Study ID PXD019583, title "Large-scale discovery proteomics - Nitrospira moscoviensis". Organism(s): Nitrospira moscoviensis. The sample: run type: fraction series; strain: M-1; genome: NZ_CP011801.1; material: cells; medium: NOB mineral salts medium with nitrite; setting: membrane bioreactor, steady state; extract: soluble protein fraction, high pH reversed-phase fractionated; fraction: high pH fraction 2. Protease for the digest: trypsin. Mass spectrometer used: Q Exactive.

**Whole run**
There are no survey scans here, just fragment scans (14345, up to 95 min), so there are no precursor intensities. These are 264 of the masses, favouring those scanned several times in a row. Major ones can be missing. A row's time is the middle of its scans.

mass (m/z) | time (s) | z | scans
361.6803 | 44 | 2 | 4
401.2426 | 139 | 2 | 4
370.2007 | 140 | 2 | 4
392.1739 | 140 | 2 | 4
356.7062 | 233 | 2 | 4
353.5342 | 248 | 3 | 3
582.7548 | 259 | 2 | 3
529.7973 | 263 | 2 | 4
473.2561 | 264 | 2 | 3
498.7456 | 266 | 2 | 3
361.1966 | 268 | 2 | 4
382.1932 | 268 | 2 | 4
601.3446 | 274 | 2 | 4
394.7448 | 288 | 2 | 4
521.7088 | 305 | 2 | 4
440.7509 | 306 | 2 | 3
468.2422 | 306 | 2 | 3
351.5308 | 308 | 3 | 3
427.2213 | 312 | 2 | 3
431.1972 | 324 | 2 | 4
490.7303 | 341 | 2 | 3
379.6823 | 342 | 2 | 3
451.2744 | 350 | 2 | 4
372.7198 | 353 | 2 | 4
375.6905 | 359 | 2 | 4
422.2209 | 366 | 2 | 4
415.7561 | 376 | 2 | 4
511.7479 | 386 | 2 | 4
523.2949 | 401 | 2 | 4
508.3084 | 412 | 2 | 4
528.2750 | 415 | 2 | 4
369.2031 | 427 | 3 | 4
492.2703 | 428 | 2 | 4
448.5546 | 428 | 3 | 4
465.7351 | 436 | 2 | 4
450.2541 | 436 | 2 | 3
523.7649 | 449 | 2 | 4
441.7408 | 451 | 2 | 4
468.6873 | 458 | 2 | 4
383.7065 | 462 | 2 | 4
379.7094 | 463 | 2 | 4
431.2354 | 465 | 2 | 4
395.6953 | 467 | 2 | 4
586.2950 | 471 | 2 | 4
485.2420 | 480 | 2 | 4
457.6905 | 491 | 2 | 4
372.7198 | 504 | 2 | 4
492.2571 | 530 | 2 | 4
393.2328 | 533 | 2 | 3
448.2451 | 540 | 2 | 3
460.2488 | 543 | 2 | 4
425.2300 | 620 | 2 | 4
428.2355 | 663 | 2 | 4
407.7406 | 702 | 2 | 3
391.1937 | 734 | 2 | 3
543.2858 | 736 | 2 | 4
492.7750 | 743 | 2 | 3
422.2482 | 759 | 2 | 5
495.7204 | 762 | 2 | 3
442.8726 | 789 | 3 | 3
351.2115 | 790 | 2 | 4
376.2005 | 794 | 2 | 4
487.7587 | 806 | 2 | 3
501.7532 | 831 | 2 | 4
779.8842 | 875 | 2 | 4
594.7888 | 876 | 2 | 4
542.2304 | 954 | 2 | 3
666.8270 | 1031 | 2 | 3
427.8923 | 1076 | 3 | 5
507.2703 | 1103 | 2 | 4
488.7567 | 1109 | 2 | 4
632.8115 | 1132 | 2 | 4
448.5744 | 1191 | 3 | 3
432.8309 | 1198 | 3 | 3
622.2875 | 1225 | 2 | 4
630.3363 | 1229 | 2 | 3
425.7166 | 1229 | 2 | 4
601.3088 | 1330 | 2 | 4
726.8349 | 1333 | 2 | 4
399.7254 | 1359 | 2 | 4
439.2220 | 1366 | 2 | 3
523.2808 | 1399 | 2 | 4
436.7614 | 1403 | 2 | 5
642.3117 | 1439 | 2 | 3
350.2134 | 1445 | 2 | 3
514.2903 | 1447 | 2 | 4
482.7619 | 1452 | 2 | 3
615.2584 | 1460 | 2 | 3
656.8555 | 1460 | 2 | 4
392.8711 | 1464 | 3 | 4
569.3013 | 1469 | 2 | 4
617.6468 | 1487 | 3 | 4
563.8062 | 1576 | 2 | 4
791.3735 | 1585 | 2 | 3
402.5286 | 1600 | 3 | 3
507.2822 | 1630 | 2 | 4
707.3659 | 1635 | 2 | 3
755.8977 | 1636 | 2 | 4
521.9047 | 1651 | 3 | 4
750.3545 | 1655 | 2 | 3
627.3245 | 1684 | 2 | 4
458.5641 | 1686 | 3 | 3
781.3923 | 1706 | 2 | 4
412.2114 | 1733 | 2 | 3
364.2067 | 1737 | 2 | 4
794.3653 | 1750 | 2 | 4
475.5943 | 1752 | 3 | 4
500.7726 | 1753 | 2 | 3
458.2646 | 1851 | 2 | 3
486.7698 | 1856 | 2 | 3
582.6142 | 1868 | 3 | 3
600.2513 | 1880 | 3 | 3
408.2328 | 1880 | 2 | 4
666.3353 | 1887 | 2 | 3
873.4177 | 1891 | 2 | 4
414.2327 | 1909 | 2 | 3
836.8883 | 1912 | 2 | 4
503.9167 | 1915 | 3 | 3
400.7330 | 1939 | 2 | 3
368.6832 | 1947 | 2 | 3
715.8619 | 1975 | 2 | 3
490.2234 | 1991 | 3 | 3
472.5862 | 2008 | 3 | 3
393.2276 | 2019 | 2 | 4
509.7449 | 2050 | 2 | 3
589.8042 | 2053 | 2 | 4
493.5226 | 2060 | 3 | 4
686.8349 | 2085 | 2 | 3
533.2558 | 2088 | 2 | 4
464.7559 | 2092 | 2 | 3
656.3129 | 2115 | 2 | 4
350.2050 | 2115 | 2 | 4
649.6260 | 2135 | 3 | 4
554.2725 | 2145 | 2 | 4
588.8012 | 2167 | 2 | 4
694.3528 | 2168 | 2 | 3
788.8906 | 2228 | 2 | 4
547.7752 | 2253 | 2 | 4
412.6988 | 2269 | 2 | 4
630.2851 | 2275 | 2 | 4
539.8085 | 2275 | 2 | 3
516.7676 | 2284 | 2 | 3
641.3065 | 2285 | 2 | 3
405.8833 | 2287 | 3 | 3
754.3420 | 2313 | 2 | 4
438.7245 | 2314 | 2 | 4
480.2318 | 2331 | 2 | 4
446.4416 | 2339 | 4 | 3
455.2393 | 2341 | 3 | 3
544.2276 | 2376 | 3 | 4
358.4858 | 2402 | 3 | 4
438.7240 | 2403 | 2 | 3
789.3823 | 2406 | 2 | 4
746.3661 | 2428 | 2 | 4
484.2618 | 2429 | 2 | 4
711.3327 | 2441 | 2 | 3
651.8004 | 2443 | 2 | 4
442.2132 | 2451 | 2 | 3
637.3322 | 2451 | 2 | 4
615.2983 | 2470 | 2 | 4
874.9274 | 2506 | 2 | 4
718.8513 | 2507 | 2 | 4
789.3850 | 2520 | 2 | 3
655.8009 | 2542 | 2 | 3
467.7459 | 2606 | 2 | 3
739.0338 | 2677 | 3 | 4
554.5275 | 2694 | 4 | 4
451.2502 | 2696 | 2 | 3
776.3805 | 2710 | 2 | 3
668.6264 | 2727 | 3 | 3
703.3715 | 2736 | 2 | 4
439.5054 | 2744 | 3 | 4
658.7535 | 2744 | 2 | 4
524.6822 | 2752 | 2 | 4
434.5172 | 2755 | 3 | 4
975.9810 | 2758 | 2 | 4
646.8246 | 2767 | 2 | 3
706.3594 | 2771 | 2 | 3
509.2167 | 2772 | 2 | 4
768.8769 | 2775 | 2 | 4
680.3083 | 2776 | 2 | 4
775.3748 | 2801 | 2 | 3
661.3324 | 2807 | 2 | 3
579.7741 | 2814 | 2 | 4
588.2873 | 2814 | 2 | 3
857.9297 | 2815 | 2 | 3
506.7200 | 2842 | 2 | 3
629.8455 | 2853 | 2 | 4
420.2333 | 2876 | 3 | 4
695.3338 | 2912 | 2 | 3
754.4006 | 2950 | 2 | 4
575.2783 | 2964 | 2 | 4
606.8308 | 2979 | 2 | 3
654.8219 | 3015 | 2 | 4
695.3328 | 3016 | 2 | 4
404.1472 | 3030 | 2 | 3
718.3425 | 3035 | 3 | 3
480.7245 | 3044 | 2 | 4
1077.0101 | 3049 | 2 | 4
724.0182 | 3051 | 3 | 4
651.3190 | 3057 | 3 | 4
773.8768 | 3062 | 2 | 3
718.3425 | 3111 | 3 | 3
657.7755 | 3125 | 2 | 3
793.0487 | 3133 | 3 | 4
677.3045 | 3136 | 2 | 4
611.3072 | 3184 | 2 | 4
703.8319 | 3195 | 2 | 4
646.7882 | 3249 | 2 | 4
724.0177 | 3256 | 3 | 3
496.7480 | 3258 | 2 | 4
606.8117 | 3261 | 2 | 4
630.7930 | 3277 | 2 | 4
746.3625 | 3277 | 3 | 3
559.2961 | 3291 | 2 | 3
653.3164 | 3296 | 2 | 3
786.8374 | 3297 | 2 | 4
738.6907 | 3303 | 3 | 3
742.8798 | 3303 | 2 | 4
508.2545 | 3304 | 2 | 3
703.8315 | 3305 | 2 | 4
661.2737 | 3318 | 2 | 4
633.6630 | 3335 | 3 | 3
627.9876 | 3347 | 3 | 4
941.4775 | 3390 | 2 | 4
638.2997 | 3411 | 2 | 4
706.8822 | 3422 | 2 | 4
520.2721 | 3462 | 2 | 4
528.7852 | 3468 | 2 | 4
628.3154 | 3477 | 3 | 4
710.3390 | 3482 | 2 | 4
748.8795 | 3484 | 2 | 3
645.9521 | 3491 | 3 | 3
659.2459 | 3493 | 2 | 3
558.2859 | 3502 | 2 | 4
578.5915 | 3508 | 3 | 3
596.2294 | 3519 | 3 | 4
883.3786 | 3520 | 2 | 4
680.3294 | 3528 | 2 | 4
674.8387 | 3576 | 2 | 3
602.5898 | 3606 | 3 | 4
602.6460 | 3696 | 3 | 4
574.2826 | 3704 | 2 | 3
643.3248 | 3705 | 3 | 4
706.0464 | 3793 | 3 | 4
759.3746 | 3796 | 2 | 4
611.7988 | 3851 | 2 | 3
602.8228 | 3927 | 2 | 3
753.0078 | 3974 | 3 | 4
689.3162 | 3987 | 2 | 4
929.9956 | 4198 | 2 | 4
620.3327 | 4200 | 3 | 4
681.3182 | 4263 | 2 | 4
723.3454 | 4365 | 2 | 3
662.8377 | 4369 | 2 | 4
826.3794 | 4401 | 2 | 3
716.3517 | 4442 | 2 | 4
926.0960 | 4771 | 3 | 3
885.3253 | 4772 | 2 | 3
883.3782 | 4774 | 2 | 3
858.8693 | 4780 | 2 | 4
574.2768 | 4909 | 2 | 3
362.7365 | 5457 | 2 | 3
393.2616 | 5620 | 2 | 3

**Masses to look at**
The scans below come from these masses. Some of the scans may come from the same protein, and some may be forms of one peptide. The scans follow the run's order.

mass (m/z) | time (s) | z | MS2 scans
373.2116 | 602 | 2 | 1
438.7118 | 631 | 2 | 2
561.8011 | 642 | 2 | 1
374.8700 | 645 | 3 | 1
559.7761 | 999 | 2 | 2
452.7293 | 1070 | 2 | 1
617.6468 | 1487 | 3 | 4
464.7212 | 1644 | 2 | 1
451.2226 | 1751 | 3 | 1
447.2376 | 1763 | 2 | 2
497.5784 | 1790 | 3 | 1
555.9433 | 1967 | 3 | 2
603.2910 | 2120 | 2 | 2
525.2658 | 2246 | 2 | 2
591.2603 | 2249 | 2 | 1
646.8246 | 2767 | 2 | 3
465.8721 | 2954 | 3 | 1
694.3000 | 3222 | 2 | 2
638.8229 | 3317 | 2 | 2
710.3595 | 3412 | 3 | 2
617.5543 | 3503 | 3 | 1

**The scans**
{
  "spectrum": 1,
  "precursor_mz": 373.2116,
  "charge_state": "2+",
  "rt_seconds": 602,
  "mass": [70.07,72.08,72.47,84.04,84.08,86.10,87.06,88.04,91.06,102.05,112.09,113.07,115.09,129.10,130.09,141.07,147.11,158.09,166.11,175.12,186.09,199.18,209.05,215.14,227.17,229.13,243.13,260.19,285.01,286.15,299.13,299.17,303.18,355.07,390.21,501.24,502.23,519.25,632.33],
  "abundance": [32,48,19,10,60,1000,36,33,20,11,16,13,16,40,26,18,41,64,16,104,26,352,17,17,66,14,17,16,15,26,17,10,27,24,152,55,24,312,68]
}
Top candidate: LLESGAR (98%)
Fragment assignments: 84.04 (imm(E-H2O)); 86.10 (imm(L/I)); 102.05 (imm(E)); 112.09 (imm(R-NH3)); 158.09 (y(1)-NH3); 175.12 (y(1)); 199.18 (a(2)); 215.14 (internal-LE-CO); 227.17 (b(2)); 229.13 (y(2)-NH3); 243.13 (internal-LE); 286.15 (y(3)-NH3); 303.18 (y(3)); 390.21 (y(4)); 501.24 (y(5)-H2O); 519.25 (y(5)); 632.33 (y(6))

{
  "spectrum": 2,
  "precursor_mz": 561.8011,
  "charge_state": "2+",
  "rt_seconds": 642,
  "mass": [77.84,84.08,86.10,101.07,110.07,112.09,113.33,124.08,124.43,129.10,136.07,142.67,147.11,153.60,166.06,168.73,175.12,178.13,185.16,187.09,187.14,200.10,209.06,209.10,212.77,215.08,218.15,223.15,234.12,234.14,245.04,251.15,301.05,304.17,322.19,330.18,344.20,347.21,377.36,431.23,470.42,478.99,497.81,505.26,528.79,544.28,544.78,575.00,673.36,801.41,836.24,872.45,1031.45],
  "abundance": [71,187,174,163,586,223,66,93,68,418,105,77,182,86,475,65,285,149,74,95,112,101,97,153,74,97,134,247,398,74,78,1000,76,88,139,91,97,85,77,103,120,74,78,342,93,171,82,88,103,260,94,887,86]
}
Top candidate: LHAQIEQQR (99%)
Fragment assignments: 86.10 (imm(L/I)); 101.07 (imm(Q)); 110.07 (imm(H)); 112.09 (imm(R-NH3)); 175.12 (y(1)); 200.10 (internal-AQ); 209.10 (internal-HA); 223.15 (a(2)); 251.15 (b(2)); 304.17 (b(3)-H2O); 322.19 (b(3)); 431.23 (y(3)); 505.26 (y(8)++); 673.36 (y(5)); 801.41 (y(6)); 872.45 (y(7))

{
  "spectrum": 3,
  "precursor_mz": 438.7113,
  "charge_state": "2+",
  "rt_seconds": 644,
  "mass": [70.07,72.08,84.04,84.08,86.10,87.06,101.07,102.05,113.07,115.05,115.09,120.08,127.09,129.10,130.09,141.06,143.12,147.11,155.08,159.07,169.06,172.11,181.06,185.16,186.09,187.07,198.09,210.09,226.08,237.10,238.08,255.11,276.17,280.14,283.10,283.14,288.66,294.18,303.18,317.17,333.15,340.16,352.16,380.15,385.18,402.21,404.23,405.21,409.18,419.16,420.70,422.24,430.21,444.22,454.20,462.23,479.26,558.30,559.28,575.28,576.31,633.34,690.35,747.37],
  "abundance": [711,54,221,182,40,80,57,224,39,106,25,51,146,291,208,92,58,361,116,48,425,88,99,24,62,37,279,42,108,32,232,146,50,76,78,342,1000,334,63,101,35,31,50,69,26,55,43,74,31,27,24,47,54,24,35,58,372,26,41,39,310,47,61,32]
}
Top candidate: EGGGPGQFK (99%)
Fragment assignments: 70.07 (imm(P)); 84.04 (imm(E-H2O)); 84.08 (imm(K-NH3)); 87.06 (internal-GG-CO); 101.07 (imm(Q)); 102.05 (a(1)); 115.05 (internal-GG); 120.08 (imm(F)); 127.09 (internal-GP-CO); 129.10 (y(1)-H2O); 130.09 (y(1)-NH3); 147.11 (y(1)); 155.08 (internal-GP); 159.07 (a(2)); 169.06 (b(2)-H2O); 186.09 (internal-GQ); 187.07 (b(2)); 226.08 (b(3)-H2O); 276.17 (y(2)-H2O); 280.14 (y(5)-NH3++); 283.10 (b(4)-H2O); 283.14 (internal-PGQ); 288.66 (y(5)++); 294.18 (y(2)); 317.17 (y(6)++); 333.15 (internal-GQF); 340.16 (internal-GPGQ); 380.15 (b(5)-H2O); 404.23 (y(3)-H2O); 405.21 (y(3)-NH3); 422.24 (y(3)); 430.21 (internal-PGQF); 462.23 (y(4)-NH3); 479.26 (y(4)); 559.28 (y(5)-NH3); 576.31 (y(5)); 633.34 (y(6)); 690.35 (y(7)); 747.37 (y(8))

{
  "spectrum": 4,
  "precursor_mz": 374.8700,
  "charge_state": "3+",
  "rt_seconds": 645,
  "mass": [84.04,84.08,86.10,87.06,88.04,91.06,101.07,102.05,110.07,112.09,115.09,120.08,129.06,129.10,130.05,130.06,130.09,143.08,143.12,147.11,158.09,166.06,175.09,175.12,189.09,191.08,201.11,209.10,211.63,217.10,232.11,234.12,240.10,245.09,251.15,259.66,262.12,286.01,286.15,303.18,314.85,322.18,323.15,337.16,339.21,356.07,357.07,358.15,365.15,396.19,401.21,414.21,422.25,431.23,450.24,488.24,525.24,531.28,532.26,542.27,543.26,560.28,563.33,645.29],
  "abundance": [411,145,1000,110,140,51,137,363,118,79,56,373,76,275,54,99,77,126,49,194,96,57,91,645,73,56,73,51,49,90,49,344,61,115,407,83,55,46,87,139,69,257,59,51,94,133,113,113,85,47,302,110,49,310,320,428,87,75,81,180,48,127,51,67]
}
Same neutral mass as scan 2, at another charge and at about the same time. Recurring here: that scan's b(2), b(3), y(1) and y(3).
Top candidate: LHAQIEQQR (99%)
Fragment assignments: 84.04 (imm(E-H2O)); 86.10 (imm(L/I)); 101.07 (imm(Q)); 102.05 (imm(E)); 110.07 (imm(H)); 112.09 (imm(R-NH3)); 158.09 (y(1)-NH3); 175.12 (y(1)); 209.10 (internal-HA); 251.15 (b(2)); 286.15 (y(2)-NH3); 303.18 (y(2)); 322.18 (b(3)); 337.16 (internal-HAQ); 401.21 (y(6)++); 414.21 (y(3)-NH3); 422.25 (a(4)); 431.23 (y(3)); 450.24 (b(4)); 542.27 (y(4)-H2O); 560.28 (y(4)); 563.33 (b(5))

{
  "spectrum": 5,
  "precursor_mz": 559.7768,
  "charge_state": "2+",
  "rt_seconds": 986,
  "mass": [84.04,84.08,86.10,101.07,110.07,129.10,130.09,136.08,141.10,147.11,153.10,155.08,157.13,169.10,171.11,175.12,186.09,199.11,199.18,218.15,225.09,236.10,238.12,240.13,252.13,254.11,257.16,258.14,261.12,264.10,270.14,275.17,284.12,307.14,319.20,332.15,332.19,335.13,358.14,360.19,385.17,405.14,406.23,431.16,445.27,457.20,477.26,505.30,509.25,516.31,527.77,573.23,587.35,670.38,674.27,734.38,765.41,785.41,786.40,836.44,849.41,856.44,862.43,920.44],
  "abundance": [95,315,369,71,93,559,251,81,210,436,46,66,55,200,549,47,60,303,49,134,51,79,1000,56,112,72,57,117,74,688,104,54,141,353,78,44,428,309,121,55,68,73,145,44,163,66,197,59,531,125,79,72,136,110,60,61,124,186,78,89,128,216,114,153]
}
Top candidate: TPADM[Oxidation]AAIGQK (99%)
Fragment assignments: 84.04 (imm(Q-NH3)); 84.08 (imm(K-NH3)); 86.10 (imm(L/I)); 101.07 (imm(Q)); 129.10 (y(1)-H2O); 130.09 (y(1)-NH3); 147.11 (y(1)); 171.11 (a(2)); 199.11 (b(2)); 252.13 (b(3)-H2O); 257.16 (y(2)-H2O); 258.14 (y(2)-NH3); 270.14 (b(3)); 275.17 (y(2)); 284.12 (internal-PAD); 332.19 (y(3)); 385.17 (b(4)); 405.14 (internal-ADM[Oxidation]A); 431.16 (internal-PADM[Oxidation]); 445.27 (y(4)); 477.26 (y(10)-CH4SO++); 509.25 (y(10)++); 516.31 (y(5)); 527.77 (p-CH4SO++); 573.23 (internal-PADM[Oxidation]AA); 587.35 (y(6)); 670.38 (y(7)-CH4SO); 674.27 (b(7)); 734.38 (y(7)); 785.41 (y(8)-CH4SO); 849.41 (y(8)); 856.44 (y(9)-CH4SO); 920.44 (y(9))

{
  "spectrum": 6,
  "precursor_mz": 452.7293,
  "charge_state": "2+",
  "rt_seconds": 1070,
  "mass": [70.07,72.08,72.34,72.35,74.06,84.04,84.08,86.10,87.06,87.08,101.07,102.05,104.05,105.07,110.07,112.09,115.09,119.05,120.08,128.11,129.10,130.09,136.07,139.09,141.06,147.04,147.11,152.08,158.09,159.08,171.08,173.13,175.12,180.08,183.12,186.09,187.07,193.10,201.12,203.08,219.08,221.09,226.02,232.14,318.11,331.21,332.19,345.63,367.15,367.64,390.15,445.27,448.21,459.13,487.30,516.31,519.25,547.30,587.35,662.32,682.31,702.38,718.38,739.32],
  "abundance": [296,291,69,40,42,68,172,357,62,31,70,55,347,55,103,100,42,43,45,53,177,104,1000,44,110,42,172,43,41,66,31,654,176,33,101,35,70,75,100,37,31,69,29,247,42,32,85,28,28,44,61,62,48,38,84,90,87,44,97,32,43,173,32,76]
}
Relative to scan 5, the neutral mass is about 214.09 Da lighter. Recurring here: scan 5's y(1), y(3), y(4), y(5) and y(6).
Top candidate: ADMAAIGQK (90%)
Fragment assignments: 84.04 (imm(Q-NH3)); 84.08 (imm(K-NH3)); 86.10 (imm(L/I)); 101.07 (imm(Q)); 104.05 (imm(M)); 129.10 (y(1)-H2O); 130.09 (y(1)-NH3); 147.11 (y(1)); 159.08 (a(2)); 187.07 (b(2)); 318.11 (b(3)); 332.19 (y(3)); 445.27 (y(4)); 516.31 (y(5)); 587.35 (y(6)); 718.38 (y(7))

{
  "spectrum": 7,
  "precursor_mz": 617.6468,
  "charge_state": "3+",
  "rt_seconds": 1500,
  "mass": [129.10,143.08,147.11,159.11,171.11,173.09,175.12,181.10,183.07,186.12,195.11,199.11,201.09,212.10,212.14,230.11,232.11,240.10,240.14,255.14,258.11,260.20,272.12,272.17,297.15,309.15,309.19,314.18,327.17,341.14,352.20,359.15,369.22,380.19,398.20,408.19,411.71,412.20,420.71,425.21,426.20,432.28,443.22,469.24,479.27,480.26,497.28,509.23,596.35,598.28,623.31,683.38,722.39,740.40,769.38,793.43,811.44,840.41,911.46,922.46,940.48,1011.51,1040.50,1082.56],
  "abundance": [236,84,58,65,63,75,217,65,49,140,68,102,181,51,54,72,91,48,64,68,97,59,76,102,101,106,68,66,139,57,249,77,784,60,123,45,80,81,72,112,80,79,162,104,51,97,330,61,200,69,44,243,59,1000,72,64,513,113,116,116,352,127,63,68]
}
Top candidate: GKQEPTQAAEAGSVQPPR (99%)
Fragment assignments: 143.08 (internal-AA); 171.11 (internal-PT-CO); 173.09 (internal-AE-CO); 175.12 (y(1)); 181.10 (internal-PT-H2O); 183.07 (internal-AE-H2O); 186.12 (b(2)); 195.11 (internal-PP); 199.11 (internal-PT); 201.09 (internal-AE); 212.10 (internal-TQ-H2O); 230.11 (internal-TQ); 240.10 (internal-QE-H2O); 255.14 (y(2)-NH3); 258.11 (internal-QE); 272.12 (internal-AAE); 272.17 (y(2)); 297.15 (b(3)-NH3); 309.15 (internal-PTQ-H2O); 314.18 (b(3)); 327.17 (internal-PTQ); 352.20 (y(3)-NH3); 369.22 (y(3)); 398.20 (internal-PTQA); 411.71 (b(8)-H2O++); 412.20 (b(8)-NH3++); 420.71 (b(8)++); 425.21 (b(4)-H2O); 426.20 (b(4)-NH3); 443.22 (b(4)); 469.24 (internal-PTQAA); 479.27 (y(4)-H2O); 480.26 (y(4)-NH3); 497.28 (y(4)); 596.35 (y(5)); 598.28 (internal-PTQAAE); 623.31 (b(6)-H2O); 683.38 (y(6)); 722.39 (y(7)-H2O); 740.40 (y(7)); 769.38 (b(7)); 793.43 (y(8)-H2O); 811.44 (y(8)); 840.41 (b(8)); 911.46 (b(9)); 922.46 (y(9)-H2O); 940.48 (y(9)); 1011.51 (y(10)); 1040.50 (b(10)); 1082.56 (y(11))

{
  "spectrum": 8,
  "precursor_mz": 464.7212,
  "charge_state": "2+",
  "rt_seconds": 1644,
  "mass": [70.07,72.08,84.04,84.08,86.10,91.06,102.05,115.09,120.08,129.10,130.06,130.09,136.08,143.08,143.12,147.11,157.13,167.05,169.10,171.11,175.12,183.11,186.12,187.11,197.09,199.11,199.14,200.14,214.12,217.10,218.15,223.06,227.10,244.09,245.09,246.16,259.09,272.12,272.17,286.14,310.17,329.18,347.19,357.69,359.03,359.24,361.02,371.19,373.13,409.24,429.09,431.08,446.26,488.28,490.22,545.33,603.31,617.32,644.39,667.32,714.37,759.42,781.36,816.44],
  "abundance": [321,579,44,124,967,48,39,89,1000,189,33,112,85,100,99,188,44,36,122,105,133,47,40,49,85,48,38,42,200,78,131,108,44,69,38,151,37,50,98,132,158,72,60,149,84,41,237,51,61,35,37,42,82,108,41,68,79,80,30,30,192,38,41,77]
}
Top candidate: FNEEVYK (99%)
Fragment assignments: 72.08 (imm(V)); 84.04 (imm(E-H2O)); 84.08 (imm(K-NH3)); 102.05 (imm(E)); 120.08 (imm(F)); 129.10 (y(1)-H2O); 130.09 (y(1)-NH3); 136.08 (imm(Y)); 147.11 (y(1)); 245.09 (b(2)-NH3); 310.17 (y(2)); 373.13 (internal-NEE); 409.24 (y(3)); 667.32 (y(5)); 781.36 (y(6))
Further peaks fit a co-eluting peptide: VNPEEALR (2+, m/z 464.25): 175.12 (y(1)); 214.12 (b(2)); 359.24 (y(3)); 488.28 (y(4)); 617.32 (y(5)); 714.37 (y(6))

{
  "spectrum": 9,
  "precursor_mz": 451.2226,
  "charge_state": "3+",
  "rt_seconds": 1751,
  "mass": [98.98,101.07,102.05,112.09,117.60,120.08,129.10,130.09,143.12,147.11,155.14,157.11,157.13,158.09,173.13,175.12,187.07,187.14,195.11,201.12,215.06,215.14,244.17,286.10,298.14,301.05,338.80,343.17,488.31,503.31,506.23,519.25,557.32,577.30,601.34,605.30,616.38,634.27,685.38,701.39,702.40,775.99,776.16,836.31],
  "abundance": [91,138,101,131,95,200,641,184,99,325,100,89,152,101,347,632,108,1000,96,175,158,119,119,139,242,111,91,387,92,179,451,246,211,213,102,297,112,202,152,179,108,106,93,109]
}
Top candidate: RADYVLDGTADR (99%)
Fragment assignments: 112.09 (imm(R-NH3)); 157.11 (y(1)-H2O); 158.09 (y(1)-NH3); 175.12 (y(1)); 343.17 (b(3)); 506.23 (b(4)); 519.25 (y(5)); 577.30 (a(5)); 605.30 (b(5)); 634.27 (y(6))

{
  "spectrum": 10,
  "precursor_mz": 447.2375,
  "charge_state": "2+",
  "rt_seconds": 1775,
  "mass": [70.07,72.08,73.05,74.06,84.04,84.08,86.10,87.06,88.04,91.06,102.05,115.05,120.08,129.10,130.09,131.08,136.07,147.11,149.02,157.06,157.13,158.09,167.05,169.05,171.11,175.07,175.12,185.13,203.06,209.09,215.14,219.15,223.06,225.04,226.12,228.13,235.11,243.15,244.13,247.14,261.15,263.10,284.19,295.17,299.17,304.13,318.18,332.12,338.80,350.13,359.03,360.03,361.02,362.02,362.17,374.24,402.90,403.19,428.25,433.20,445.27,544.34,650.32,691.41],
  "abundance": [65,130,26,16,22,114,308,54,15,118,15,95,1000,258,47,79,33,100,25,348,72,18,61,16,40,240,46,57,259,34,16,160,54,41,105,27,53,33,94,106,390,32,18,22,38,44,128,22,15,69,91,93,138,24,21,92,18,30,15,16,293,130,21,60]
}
Top candidate: SDFVAINK (99%)
Fragment assignments: 72.08 (imm(V)); 84.08 (imm(K-NH3)); 86.10 (imm(L/I)); 87.06 (imm(N)); 88.04 (imm(D)); 120.08 (imm(F)); 129.10 (y(1)-H2O); 130.09 (y(1)-NH3); 147.11 (y(1)); 157.13 (internal-AI-CO); 171.11 (internal-VA); 175.07 (a(2)); 185.13 (internal-AI); 203.06 (b(2)); 219.15 (internal-FV-CO); 228.13 (internal-IN); 235.11 (internal-DF-CO); 243.15 (y(2)-H2O); 244.13 (y(2)-NH3); 247.14 (internal-FV); 261.15 (y(2)); 263.10 (internal-DF); 284.19 (internal-VAI); 299.17 (internal-AIN); 318.18 (internal-FVA); 332.12 (b(3)-H2O); 350.13 (b(3)); 362.17 (internal-DFV); 374.24 (y(3)); 428.25 (y(4)-NH3); 433.20 (internal-DFVA); 445.27 (y(4)); 544.34 (y(5)); 691.41 (y(6))

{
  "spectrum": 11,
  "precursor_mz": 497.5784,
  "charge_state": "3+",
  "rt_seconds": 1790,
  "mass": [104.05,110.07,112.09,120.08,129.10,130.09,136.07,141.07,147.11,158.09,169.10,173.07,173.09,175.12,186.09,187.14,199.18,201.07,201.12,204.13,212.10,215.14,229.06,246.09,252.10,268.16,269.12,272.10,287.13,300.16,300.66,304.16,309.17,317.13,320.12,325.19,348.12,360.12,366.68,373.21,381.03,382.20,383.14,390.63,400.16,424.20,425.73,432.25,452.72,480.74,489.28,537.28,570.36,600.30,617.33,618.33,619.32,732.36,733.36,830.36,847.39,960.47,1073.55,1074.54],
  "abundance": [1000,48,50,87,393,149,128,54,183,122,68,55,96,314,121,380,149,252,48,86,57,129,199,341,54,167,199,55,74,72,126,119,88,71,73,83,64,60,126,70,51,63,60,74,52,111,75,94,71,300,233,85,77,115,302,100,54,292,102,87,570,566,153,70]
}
Top candidate: MNATILDDQGKER (99%)
Fragment assignments: 104.05 (imm(M)); 112.09 (imm(R-NH3)); 158.09 (y(1)-NH3); 173.09 (internal-AT); 175.12 (y(1)); 186.09 (internal-NA); 187.14 (internal-TI-CO); 215.14 (internal-TI); 229.06 (b(2)-NH3); 246.09 (b(2)); 287.13 (y(2)-NH3); 300.16 (y(5)-H2O++); 300.66 (y(5)-NH3++); 304.16 (y(2)); 309.17 (y(5)++); 317.13 (b(3)); 366.68 (y(6)++); 400.16 (b(4)-H2O); 424.20 (y(7)++); 432.25 (y(3)); 480.74 (y(8)++); 489.28 (y(4)); 537.28 (y(9)++); 600.30 (y(5)-NH3); 617.33 (y(5)); 732.36 (y(6)); 830.36 (y(7)-NH3); 847.39 (y(7)); 960.47 (y(8)); 1073.55 (y(9))

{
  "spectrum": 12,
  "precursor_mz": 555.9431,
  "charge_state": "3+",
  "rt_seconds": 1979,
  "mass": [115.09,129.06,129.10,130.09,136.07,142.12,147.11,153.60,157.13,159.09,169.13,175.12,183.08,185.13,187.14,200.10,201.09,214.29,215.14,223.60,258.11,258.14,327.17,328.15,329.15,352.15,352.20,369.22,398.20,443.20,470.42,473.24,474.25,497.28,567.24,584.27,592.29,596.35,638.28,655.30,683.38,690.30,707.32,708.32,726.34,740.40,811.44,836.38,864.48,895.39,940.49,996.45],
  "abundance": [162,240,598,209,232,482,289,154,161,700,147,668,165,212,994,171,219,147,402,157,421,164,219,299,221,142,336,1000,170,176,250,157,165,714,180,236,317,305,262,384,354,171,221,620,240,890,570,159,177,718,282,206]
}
Relative to scan 7, this peptide measures about 185.11 Da lighter. Shared peaks include that scan's y(1), y(3), y(4), y(5), y(6), y(7), y(8) and y(9). Moved by the same mass: scan 7's b(4) to 258.11 (b(2) here), b(7) to 584.27 (b(5) here), b(8) to 655.30 (b(6) here), b(9) to 726.34 (b(7) here).
Top candidate: QEPTQAAEAGSVQPPR (99%)
Fragment assignments: 129.06 (internal-AG); 175.12 (y(1)); 183.08 (internal-AE-H2O); 200.10 (internal-QA); 201.09 (internal-AE); 258.11 (b(2)); 327.17 (a(3)); 329.15 (internal-AEAG); 352.20 (y(3)-NH3); 369.22 (y(3)); 398.20 (internal-PTQA); 497.28 (y(4)); 567.24 (b(5)-NH3); 584.27 (b(5)); 596.35 (y(5)); 638.28 (b(6)-NH3); 655.30 (b(6)); 683.38 (y(6)); 708.32 (b(7)-H2O); 726.34 (b(7)); 740.40 (y(7)); 811.44 (y(8)); 940.49 (y(9))

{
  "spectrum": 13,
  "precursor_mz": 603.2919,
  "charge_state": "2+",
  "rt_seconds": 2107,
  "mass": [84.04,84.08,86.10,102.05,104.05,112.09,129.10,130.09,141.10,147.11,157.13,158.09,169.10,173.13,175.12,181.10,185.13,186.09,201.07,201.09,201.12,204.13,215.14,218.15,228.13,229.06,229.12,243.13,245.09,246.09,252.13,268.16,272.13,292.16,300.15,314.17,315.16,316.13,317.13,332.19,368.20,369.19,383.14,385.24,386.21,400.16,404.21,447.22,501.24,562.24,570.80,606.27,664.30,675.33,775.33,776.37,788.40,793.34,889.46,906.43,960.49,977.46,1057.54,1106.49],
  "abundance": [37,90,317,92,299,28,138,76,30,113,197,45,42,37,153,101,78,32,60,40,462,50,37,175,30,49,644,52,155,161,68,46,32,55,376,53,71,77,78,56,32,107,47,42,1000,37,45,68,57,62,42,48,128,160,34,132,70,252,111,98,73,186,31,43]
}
Relative to scan 11, the neutral mass is about 285.14 Da lighter. The peaks in common include scan 11's b(2) and b(3). Moved by the same mass: that scan's y(3) to 147.11 (y(1) here), y(4) to 204.13 (y(2) here), y(5) to 332.19 (y(3) here), y(6) to 447.22 (y(4) here), y(7) to 562.24 (y(5) here).
Top candidate: MNATILDDQGK (99%)
Fragment assignments: 84.04 (imm(Q-NH3)); 84.08 (imm(K-NH3)); 86.10 (imm(L/I)); 104.05 (imm(M)); 129.10 (y(1)-H2O); 130.09 (y(1)-NH3); 147.11 (y(1)); 204.13 (y(2)); 229.06 (b(2)-NH3); 246.09 (b(2)); 315.16 (y(3)-NH3); 317.13 (b(3)); 332.19 (y(3)); 400.16 (b(4)-H2O); 447.22 (y(4)); 562.24 (y(5)); 675.33 (y(6)); 788.40 (y(7)); 889.46 (y(8)); 960.49 (y(9))
Further peaks fit a co-eluting peptide: VEAIEYDPNR (2+, m/z 603.29): 175.12 (y(1)); 229.12 (b(2)); 300.15 (b(3)); 386.21 (y(3)); 501.24 (y(4)); 664.30 (y(5)); 793.34 (y(6)); 906.43 (y(7)); 977.46 (y(8))

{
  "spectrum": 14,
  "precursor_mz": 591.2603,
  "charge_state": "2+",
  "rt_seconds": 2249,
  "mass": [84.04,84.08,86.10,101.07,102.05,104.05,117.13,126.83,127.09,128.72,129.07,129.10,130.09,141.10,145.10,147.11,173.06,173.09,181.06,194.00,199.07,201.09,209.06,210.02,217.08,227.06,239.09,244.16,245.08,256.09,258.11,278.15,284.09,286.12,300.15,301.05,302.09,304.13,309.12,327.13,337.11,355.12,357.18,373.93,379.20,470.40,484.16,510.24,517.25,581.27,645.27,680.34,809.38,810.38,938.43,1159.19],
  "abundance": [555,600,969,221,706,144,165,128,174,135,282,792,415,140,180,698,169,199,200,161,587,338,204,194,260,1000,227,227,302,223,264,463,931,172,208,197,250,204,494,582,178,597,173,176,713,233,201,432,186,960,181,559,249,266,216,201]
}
Top candidate: EDGAEVAMTMK (99%)
Fragment assignments: 84.04 (imm(E-H2O)); 84.08 (imm(K-NH3)); 101.07 (internal-GA-CO); 102.05 (a(1)); 104.05 (imm(M)); 129.07 (internal-GA); 129.10 (y(1)-H2O); 130.09 (y(1)-NH3); 147.11 (y(1)); 173.06 (internal-DG); 173.09 (internal-AE-CO); 201.09 (internal-AE); 217.08 (a(2)); 227.06 (b(2)-H2O); 245.08 (b(2)); 258.11 (internal-GAE); 278.15 (y(2)); 284.09 (b(3)-H2O); 286.12 (internal-AMT-H2O); 300.15 (internal-AEV); 302.09 (b(3)); 304.13 (internal-AMT); 355.12 (b(4)-H2O); 379.20 (y(3)); 510.24 (y(4)); 581.27 (y(5)); 680.34 (y(6)); 809.38 (y(7))

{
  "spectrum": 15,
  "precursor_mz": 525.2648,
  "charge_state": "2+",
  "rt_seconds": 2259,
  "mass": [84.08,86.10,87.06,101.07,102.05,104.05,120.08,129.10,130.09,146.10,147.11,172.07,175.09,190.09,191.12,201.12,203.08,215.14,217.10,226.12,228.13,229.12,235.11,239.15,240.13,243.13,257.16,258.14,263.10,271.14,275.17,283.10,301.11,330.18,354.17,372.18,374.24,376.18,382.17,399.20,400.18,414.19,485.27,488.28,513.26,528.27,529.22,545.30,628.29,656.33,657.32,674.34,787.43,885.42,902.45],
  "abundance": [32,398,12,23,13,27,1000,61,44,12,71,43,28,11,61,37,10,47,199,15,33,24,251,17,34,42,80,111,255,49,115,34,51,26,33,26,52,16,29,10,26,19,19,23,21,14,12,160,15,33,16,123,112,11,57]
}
Top candidate: FDLEGNVQK (99%)
Fragment assignments: 84.08 (imm(K-NH3)); 86.10 (imm(L/I)); 87.06 (imm(N)); 101.07 (imm(Q)); 102.05 (imm(E)); 120.08 (imm(F)); 129.10 (y(1)-H2O); 130.09 (y(1)-NH3); 147.11 (y(1)); 172.07 (internal-GN); 201.12 (internal-DL-CO); 215.14 (internal-LE-CO); 228.13 (internal-VQ); 229.12 (internal-DL); 235.11 (a(2)); 243.13 (internal-LE); 257.16 (y(2)-H2O); 258.14 (y(2)-NH3); 263.10 (b(2)); 271.14 (internal-GNV); 275.17 (y(2)); 283.10 (internal-EGN-H2O); 301.11 (internal-EGN); 374.24 (y(3)); 376.18 (b(3)); 399.20 (internal-GNVQ); 400.18 (internal-EGNV); 414.19 (internal-LEGN); 488.28 (y(4)); 528.27 (y(5)-NH3); 545.30 (y(5)); 656.33 (y(6)-H2O); 657.32 (y(6)-NH3); 674.34 (y(6)); 787.43 (y(7)); 902.45 (y(8))

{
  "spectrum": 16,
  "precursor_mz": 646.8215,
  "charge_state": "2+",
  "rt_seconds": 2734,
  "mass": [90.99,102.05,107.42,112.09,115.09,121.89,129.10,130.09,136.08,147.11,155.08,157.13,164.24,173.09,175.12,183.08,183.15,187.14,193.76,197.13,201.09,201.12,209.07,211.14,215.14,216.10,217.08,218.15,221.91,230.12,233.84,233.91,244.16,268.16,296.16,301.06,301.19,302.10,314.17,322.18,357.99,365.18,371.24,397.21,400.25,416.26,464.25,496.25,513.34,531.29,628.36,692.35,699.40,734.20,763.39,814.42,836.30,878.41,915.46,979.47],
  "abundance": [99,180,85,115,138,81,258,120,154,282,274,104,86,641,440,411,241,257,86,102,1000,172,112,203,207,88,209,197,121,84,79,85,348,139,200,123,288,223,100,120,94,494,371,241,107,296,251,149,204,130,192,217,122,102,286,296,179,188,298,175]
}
Top candidate: EALTDADLVM[Oxidation]AK (99%)
Fragment assignments: 102.05 (a(1)); 129.10 (y(1)-H2O); 130.09 (y(1)-NH3); 147.11 (y(1)); 173.09 (a(2)); 183.08 (b(2)-H2O); 187.14 (internal-LT-CO); 197.13 (internal-LT-H2O); 201.09 (b(2)); 201.12 (y(2)-NH3); 215.14 (internal-LT); 217.08 (internal-TD); 218.15 (y(2)); 296.16 (b(3)-H2O); 301.19 (y(3)-CH4SO); 302.10 (internal-DAD); 314.17 (b(3)); 365.18 (y(3)); 397.21 (b(4)-H2O); 400.25 (y(4)-CH4SO); 464.25 (y(4)); 513.34 (y(5)-CH4SO); 628.36 (y(6)-CH4SO); 692.35 (y(6)); 699.40 (y(7)-CH4SO); 763.39 (y(7)); 814.42 (y(8)-CH4SO); 878.41 (y(8)); 979.47 (y(9))

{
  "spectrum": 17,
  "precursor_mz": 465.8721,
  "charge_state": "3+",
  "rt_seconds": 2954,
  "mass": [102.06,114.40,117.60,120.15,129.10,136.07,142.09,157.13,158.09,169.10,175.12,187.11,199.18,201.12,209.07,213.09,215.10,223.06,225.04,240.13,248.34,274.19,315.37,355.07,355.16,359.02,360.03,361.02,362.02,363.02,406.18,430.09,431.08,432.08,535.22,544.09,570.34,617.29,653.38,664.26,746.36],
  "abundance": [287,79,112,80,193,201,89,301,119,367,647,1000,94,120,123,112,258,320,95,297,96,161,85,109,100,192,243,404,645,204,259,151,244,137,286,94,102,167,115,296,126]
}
Top candidate: unassigned

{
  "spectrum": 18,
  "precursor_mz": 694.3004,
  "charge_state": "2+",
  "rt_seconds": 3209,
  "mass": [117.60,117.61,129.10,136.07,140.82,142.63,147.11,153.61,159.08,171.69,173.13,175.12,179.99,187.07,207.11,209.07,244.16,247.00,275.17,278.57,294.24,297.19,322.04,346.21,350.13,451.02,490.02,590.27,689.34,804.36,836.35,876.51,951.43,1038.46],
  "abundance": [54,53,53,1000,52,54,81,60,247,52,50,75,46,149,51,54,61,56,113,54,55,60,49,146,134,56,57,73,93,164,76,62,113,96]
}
Top candidate: DAYSFDVDEAGAK (99%)
Fragment assignments: 129.10 (y(1)-H2O); 136.07 (imm(Y)); 147.11 (y(1)); 159.08 (a(2)); 187.07 (b(2)); 275.17 (y(3)); 346.21 (y(4)); 350.13 (b(3)); 590.27 (y(6)); 689.34 (y(7)); 804.36 (y(8)); 951.43 (y(9)); 1038.46 (y(10))

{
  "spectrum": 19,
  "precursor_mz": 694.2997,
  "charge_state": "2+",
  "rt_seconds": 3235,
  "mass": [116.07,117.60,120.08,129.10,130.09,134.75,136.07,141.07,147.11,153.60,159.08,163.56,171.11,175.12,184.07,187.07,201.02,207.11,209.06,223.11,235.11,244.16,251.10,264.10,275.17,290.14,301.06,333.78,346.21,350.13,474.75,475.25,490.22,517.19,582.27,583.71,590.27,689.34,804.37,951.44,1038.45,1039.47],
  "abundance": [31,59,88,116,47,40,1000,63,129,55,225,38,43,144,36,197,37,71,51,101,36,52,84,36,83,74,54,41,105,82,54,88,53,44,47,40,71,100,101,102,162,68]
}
The same precursor as scan 18 and at about the same time. The peaks in common include scan 18's b(3), y(1), y(3), y(4), y(6), y(7), y(8) and y(9).
Top candidate: DAYSFDVDEAGAK (99%)
Fragment assignments: 120.08 (imm(F)); 129.10 (y(1)-H2O); 130.09 (y(1)-NH3); 136.07 (imm(Y)); 147.11 (y(1)); 159.08 (a(2)); 187.07 (b(2)); 223.11 (internal-YS-CO); 251.10 (internal-YS); 275.17 (y(3)); 346.21 (y(4)); 350.13 (b(3)); 475.25 (y(5)); 590.27 (y(6)); 689.34 (y(7)); 804.37 (y(8)); 951.44 (y(9))

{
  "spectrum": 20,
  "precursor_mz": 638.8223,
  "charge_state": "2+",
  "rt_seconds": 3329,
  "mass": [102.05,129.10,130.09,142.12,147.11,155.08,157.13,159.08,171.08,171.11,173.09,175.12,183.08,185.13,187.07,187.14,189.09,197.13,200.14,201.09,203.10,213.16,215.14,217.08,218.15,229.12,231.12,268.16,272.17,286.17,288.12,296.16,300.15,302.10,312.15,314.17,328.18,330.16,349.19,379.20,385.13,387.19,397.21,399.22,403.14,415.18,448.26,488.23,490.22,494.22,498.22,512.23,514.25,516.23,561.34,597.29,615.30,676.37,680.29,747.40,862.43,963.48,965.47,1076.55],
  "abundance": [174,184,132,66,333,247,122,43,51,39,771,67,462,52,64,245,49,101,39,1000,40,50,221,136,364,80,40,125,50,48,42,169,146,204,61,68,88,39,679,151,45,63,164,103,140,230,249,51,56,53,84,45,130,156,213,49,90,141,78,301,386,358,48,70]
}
Relative to scan 16, this peptide measures about 16.00 Da lighter. Recurring here: that scan's b(2), b(3), y(1) and y(2). Moved by the same mass: scan 16's y(3) to 349.19, y(4) to 448.26, y(6) to 676.37, y(7) to 747.40, y(8) to 862.43.
Top candidate: EALTDADLVMAK (99%)
Fragment assignments: 102.05 (a(1)); 129.10 (y(1)-H2O); 130.09 (y(1)-NH3); 147.11 (y(1)); 157.13 (internal-AL-CO); 159.08 (internal-DA-CO); 173.09 (a(2)); 183.08 (b(2)-H2O); 185.13 (internal-AL); 187.07 (internal-DA); 187.14 (internal-LT-CO); 189.09 (internal-TD-CO); 197.13 (internal-LT-H2O); 200.14 (y(2)-H2O); 201.09 (b(2)); 213.16 (internal-LV); 215.14 (internal-LT); 217.08 (internal-TD); 218.15 (y(2)); 229.12 (internal-DL); 231.12 (internal-VM); 286.17 (a(3)); 288.12 (internal-TDA); 296.16 (b(3)-H2O); 300.15 (internal-ADL); 302.10 (internal-DAD); 312.15 (internal-LTD-H2O); 314.17 (b(3)); 328.18 (internal-DLV); 330.16 (internal-LTD); 349.19 (y(3)); 397.21 (b(4)-H2O); 399.22 (internal-ADLV); 403.14 (internal-TDAD); 415.18 (internal-DADL); 448.26 (y(4)); 512.23 (b(5)-H2O); 561.34 (y(5)); 676.37 (y(6)); 747.40 (y(7)); 862.43 (y(8)); 963.48 (y(9)); 1076.55 (y(10))

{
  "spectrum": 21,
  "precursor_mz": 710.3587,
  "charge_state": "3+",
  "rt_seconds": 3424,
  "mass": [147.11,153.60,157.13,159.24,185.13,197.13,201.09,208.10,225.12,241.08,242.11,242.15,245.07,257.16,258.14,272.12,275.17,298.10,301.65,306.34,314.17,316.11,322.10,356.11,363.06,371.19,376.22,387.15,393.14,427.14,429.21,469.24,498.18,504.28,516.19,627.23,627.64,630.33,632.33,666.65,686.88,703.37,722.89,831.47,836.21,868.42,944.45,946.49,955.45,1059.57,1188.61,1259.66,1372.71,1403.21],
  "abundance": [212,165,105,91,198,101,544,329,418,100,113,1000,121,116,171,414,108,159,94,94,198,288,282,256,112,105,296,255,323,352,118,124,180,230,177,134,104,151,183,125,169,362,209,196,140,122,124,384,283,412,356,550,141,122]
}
Top candidate: LQEDAEALAELDKAQQTQK (99%)
Fragment assignments: 147.11 (y(1)); 157.13 (internal-AL-CO); 185.13 (internal-AL); 201.09 (internal-AE); 225.12 (b(2)-NH3); 242.15 (b(2)); 245.07 (internal-ED); 257.16 (y(2)-H2O); 258.14 (y(2)-NH3); 272.12 (internal-AEA); 275.17 (y(2)); 298.10 (internal-EDA-H2O); 314.17 (internal-EAL); 316.11 (internal-EDA); 371.19 (b(3)); 376.22 (y(3)); 387.15 (internal-DAEA); 429.21 (internal-AQQT); 504.28 (y(4)); 630.33 (y(11)++); 632.33 (y(5)); 686.88 (y(12)++); 703.37 (y(6)); 831.47 (y(7)); 868.42 (b(16)-H2O++); 944.45 (y(17)++); 946.49 (y(8)); 1059.57 (y(9)); 1188.61 (y(10)); 1259.66 (y(11)); 1372.71 (y(12))

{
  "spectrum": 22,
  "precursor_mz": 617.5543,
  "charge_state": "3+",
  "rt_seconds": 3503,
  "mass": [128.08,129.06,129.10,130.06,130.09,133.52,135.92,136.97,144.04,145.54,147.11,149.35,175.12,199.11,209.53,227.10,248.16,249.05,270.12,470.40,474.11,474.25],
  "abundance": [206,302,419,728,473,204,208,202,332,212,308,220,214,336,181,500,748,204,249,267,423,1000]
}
Top candidate: not identified

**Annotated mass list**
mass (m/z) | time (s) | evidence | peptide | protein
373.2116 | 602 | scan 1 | LLESGAR | precorrin-2 dehydrogenase (A0A0K2GB39)
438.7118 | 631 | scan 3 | EGGGPGQFK | Putative NHL repeat protein (A0A0K2G9Z7)
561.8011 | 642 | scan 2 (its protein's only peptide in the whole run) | LHAQIEQQR | Uncharacterized protein (A0A0K2GES9) (rests on one peptide)
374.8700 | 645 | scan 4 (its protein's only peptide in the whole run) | LHAQIEQQR | Uncharacterized protein (A0A0K2GES9) (rests on one peptide)
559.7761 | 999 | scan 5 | TPADM[Oxidation]AAIGQK | Putative Cytochrome c (A0A0K2G8I9)
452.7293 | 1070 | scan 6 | ADMAAIGQK | Putative Cytochrome c (A0A0K2G8I9)
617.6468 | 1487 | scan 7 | GKQEPTQAAEAGSVQPPR | Putative NHL repeat protein (A0A0K2G9Z7)
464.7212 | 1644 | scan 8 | FNEEVYK | glgB
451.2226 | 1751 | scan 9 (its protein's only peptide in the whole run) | RADYVLDGTADR | coaE (rests on one peptide)
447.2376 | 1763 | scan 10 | SDFVAINK | Uncharacterized protein (A0A0K2GI85)
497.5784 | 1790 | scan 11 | MNATILDDQGKER | proS
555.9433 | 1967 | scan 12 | QEPTQAAEAGSVQPPR | Putative NHL repeat protein (A0A0K2G9Z7)
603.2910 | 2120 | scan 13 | MNATILDDQGK | proS
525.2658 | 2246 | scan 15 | FDLEGNVQK | Putative NHL repeat protein (A0A0K2G9Z7)
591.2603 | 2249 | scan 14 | EDGAEVAMTMK | fabF
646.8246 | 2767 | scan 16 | EALTDADLVM[Oxidation]AK | fabF
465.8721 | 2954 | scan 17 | unknown | -
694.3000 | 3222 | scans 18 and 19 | DAYSFDVDEAGAK | proS
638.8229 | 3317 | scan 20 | EALTDADLVMAK | fabF
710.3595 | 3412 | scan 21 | LQEDAEALAELDKAQQTQK | Putative NHL repeat protein (A0A0K2G9Z7)
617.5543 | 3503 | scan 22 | unknown | -

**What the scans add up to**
- Scans 3, 7, 12, 15 and 21: 5 peptides of Putative NHL repeat protein (NITMOv2_1342, A0A0K2G9Z7). These scans cover residues 244-252, 356-364, 447-464 and 970-988 of its 989 residues.
- Scans 5 and 6: 2 peptides of Putative Cytochrome c (NITMOv2_0738, A0A0K2G8I9). These scans cover residues 70-80 of its 207 residues.
- Scans 11, 13, 18 and 19: 3 peptides of Proline--tRNA ligase (proS, A0A0K2GAC6). These scans cover residues 159-171 and 420-432 of its 567 residues.
- Scans 14, 16 and 20: 2 peptides of 3-oxoacyl-[acyl-carrier-protein] synthase 2 (fabF, A0A0K2GCE9). These scans cover residues 86-97 and 279-289 of its 418 residues.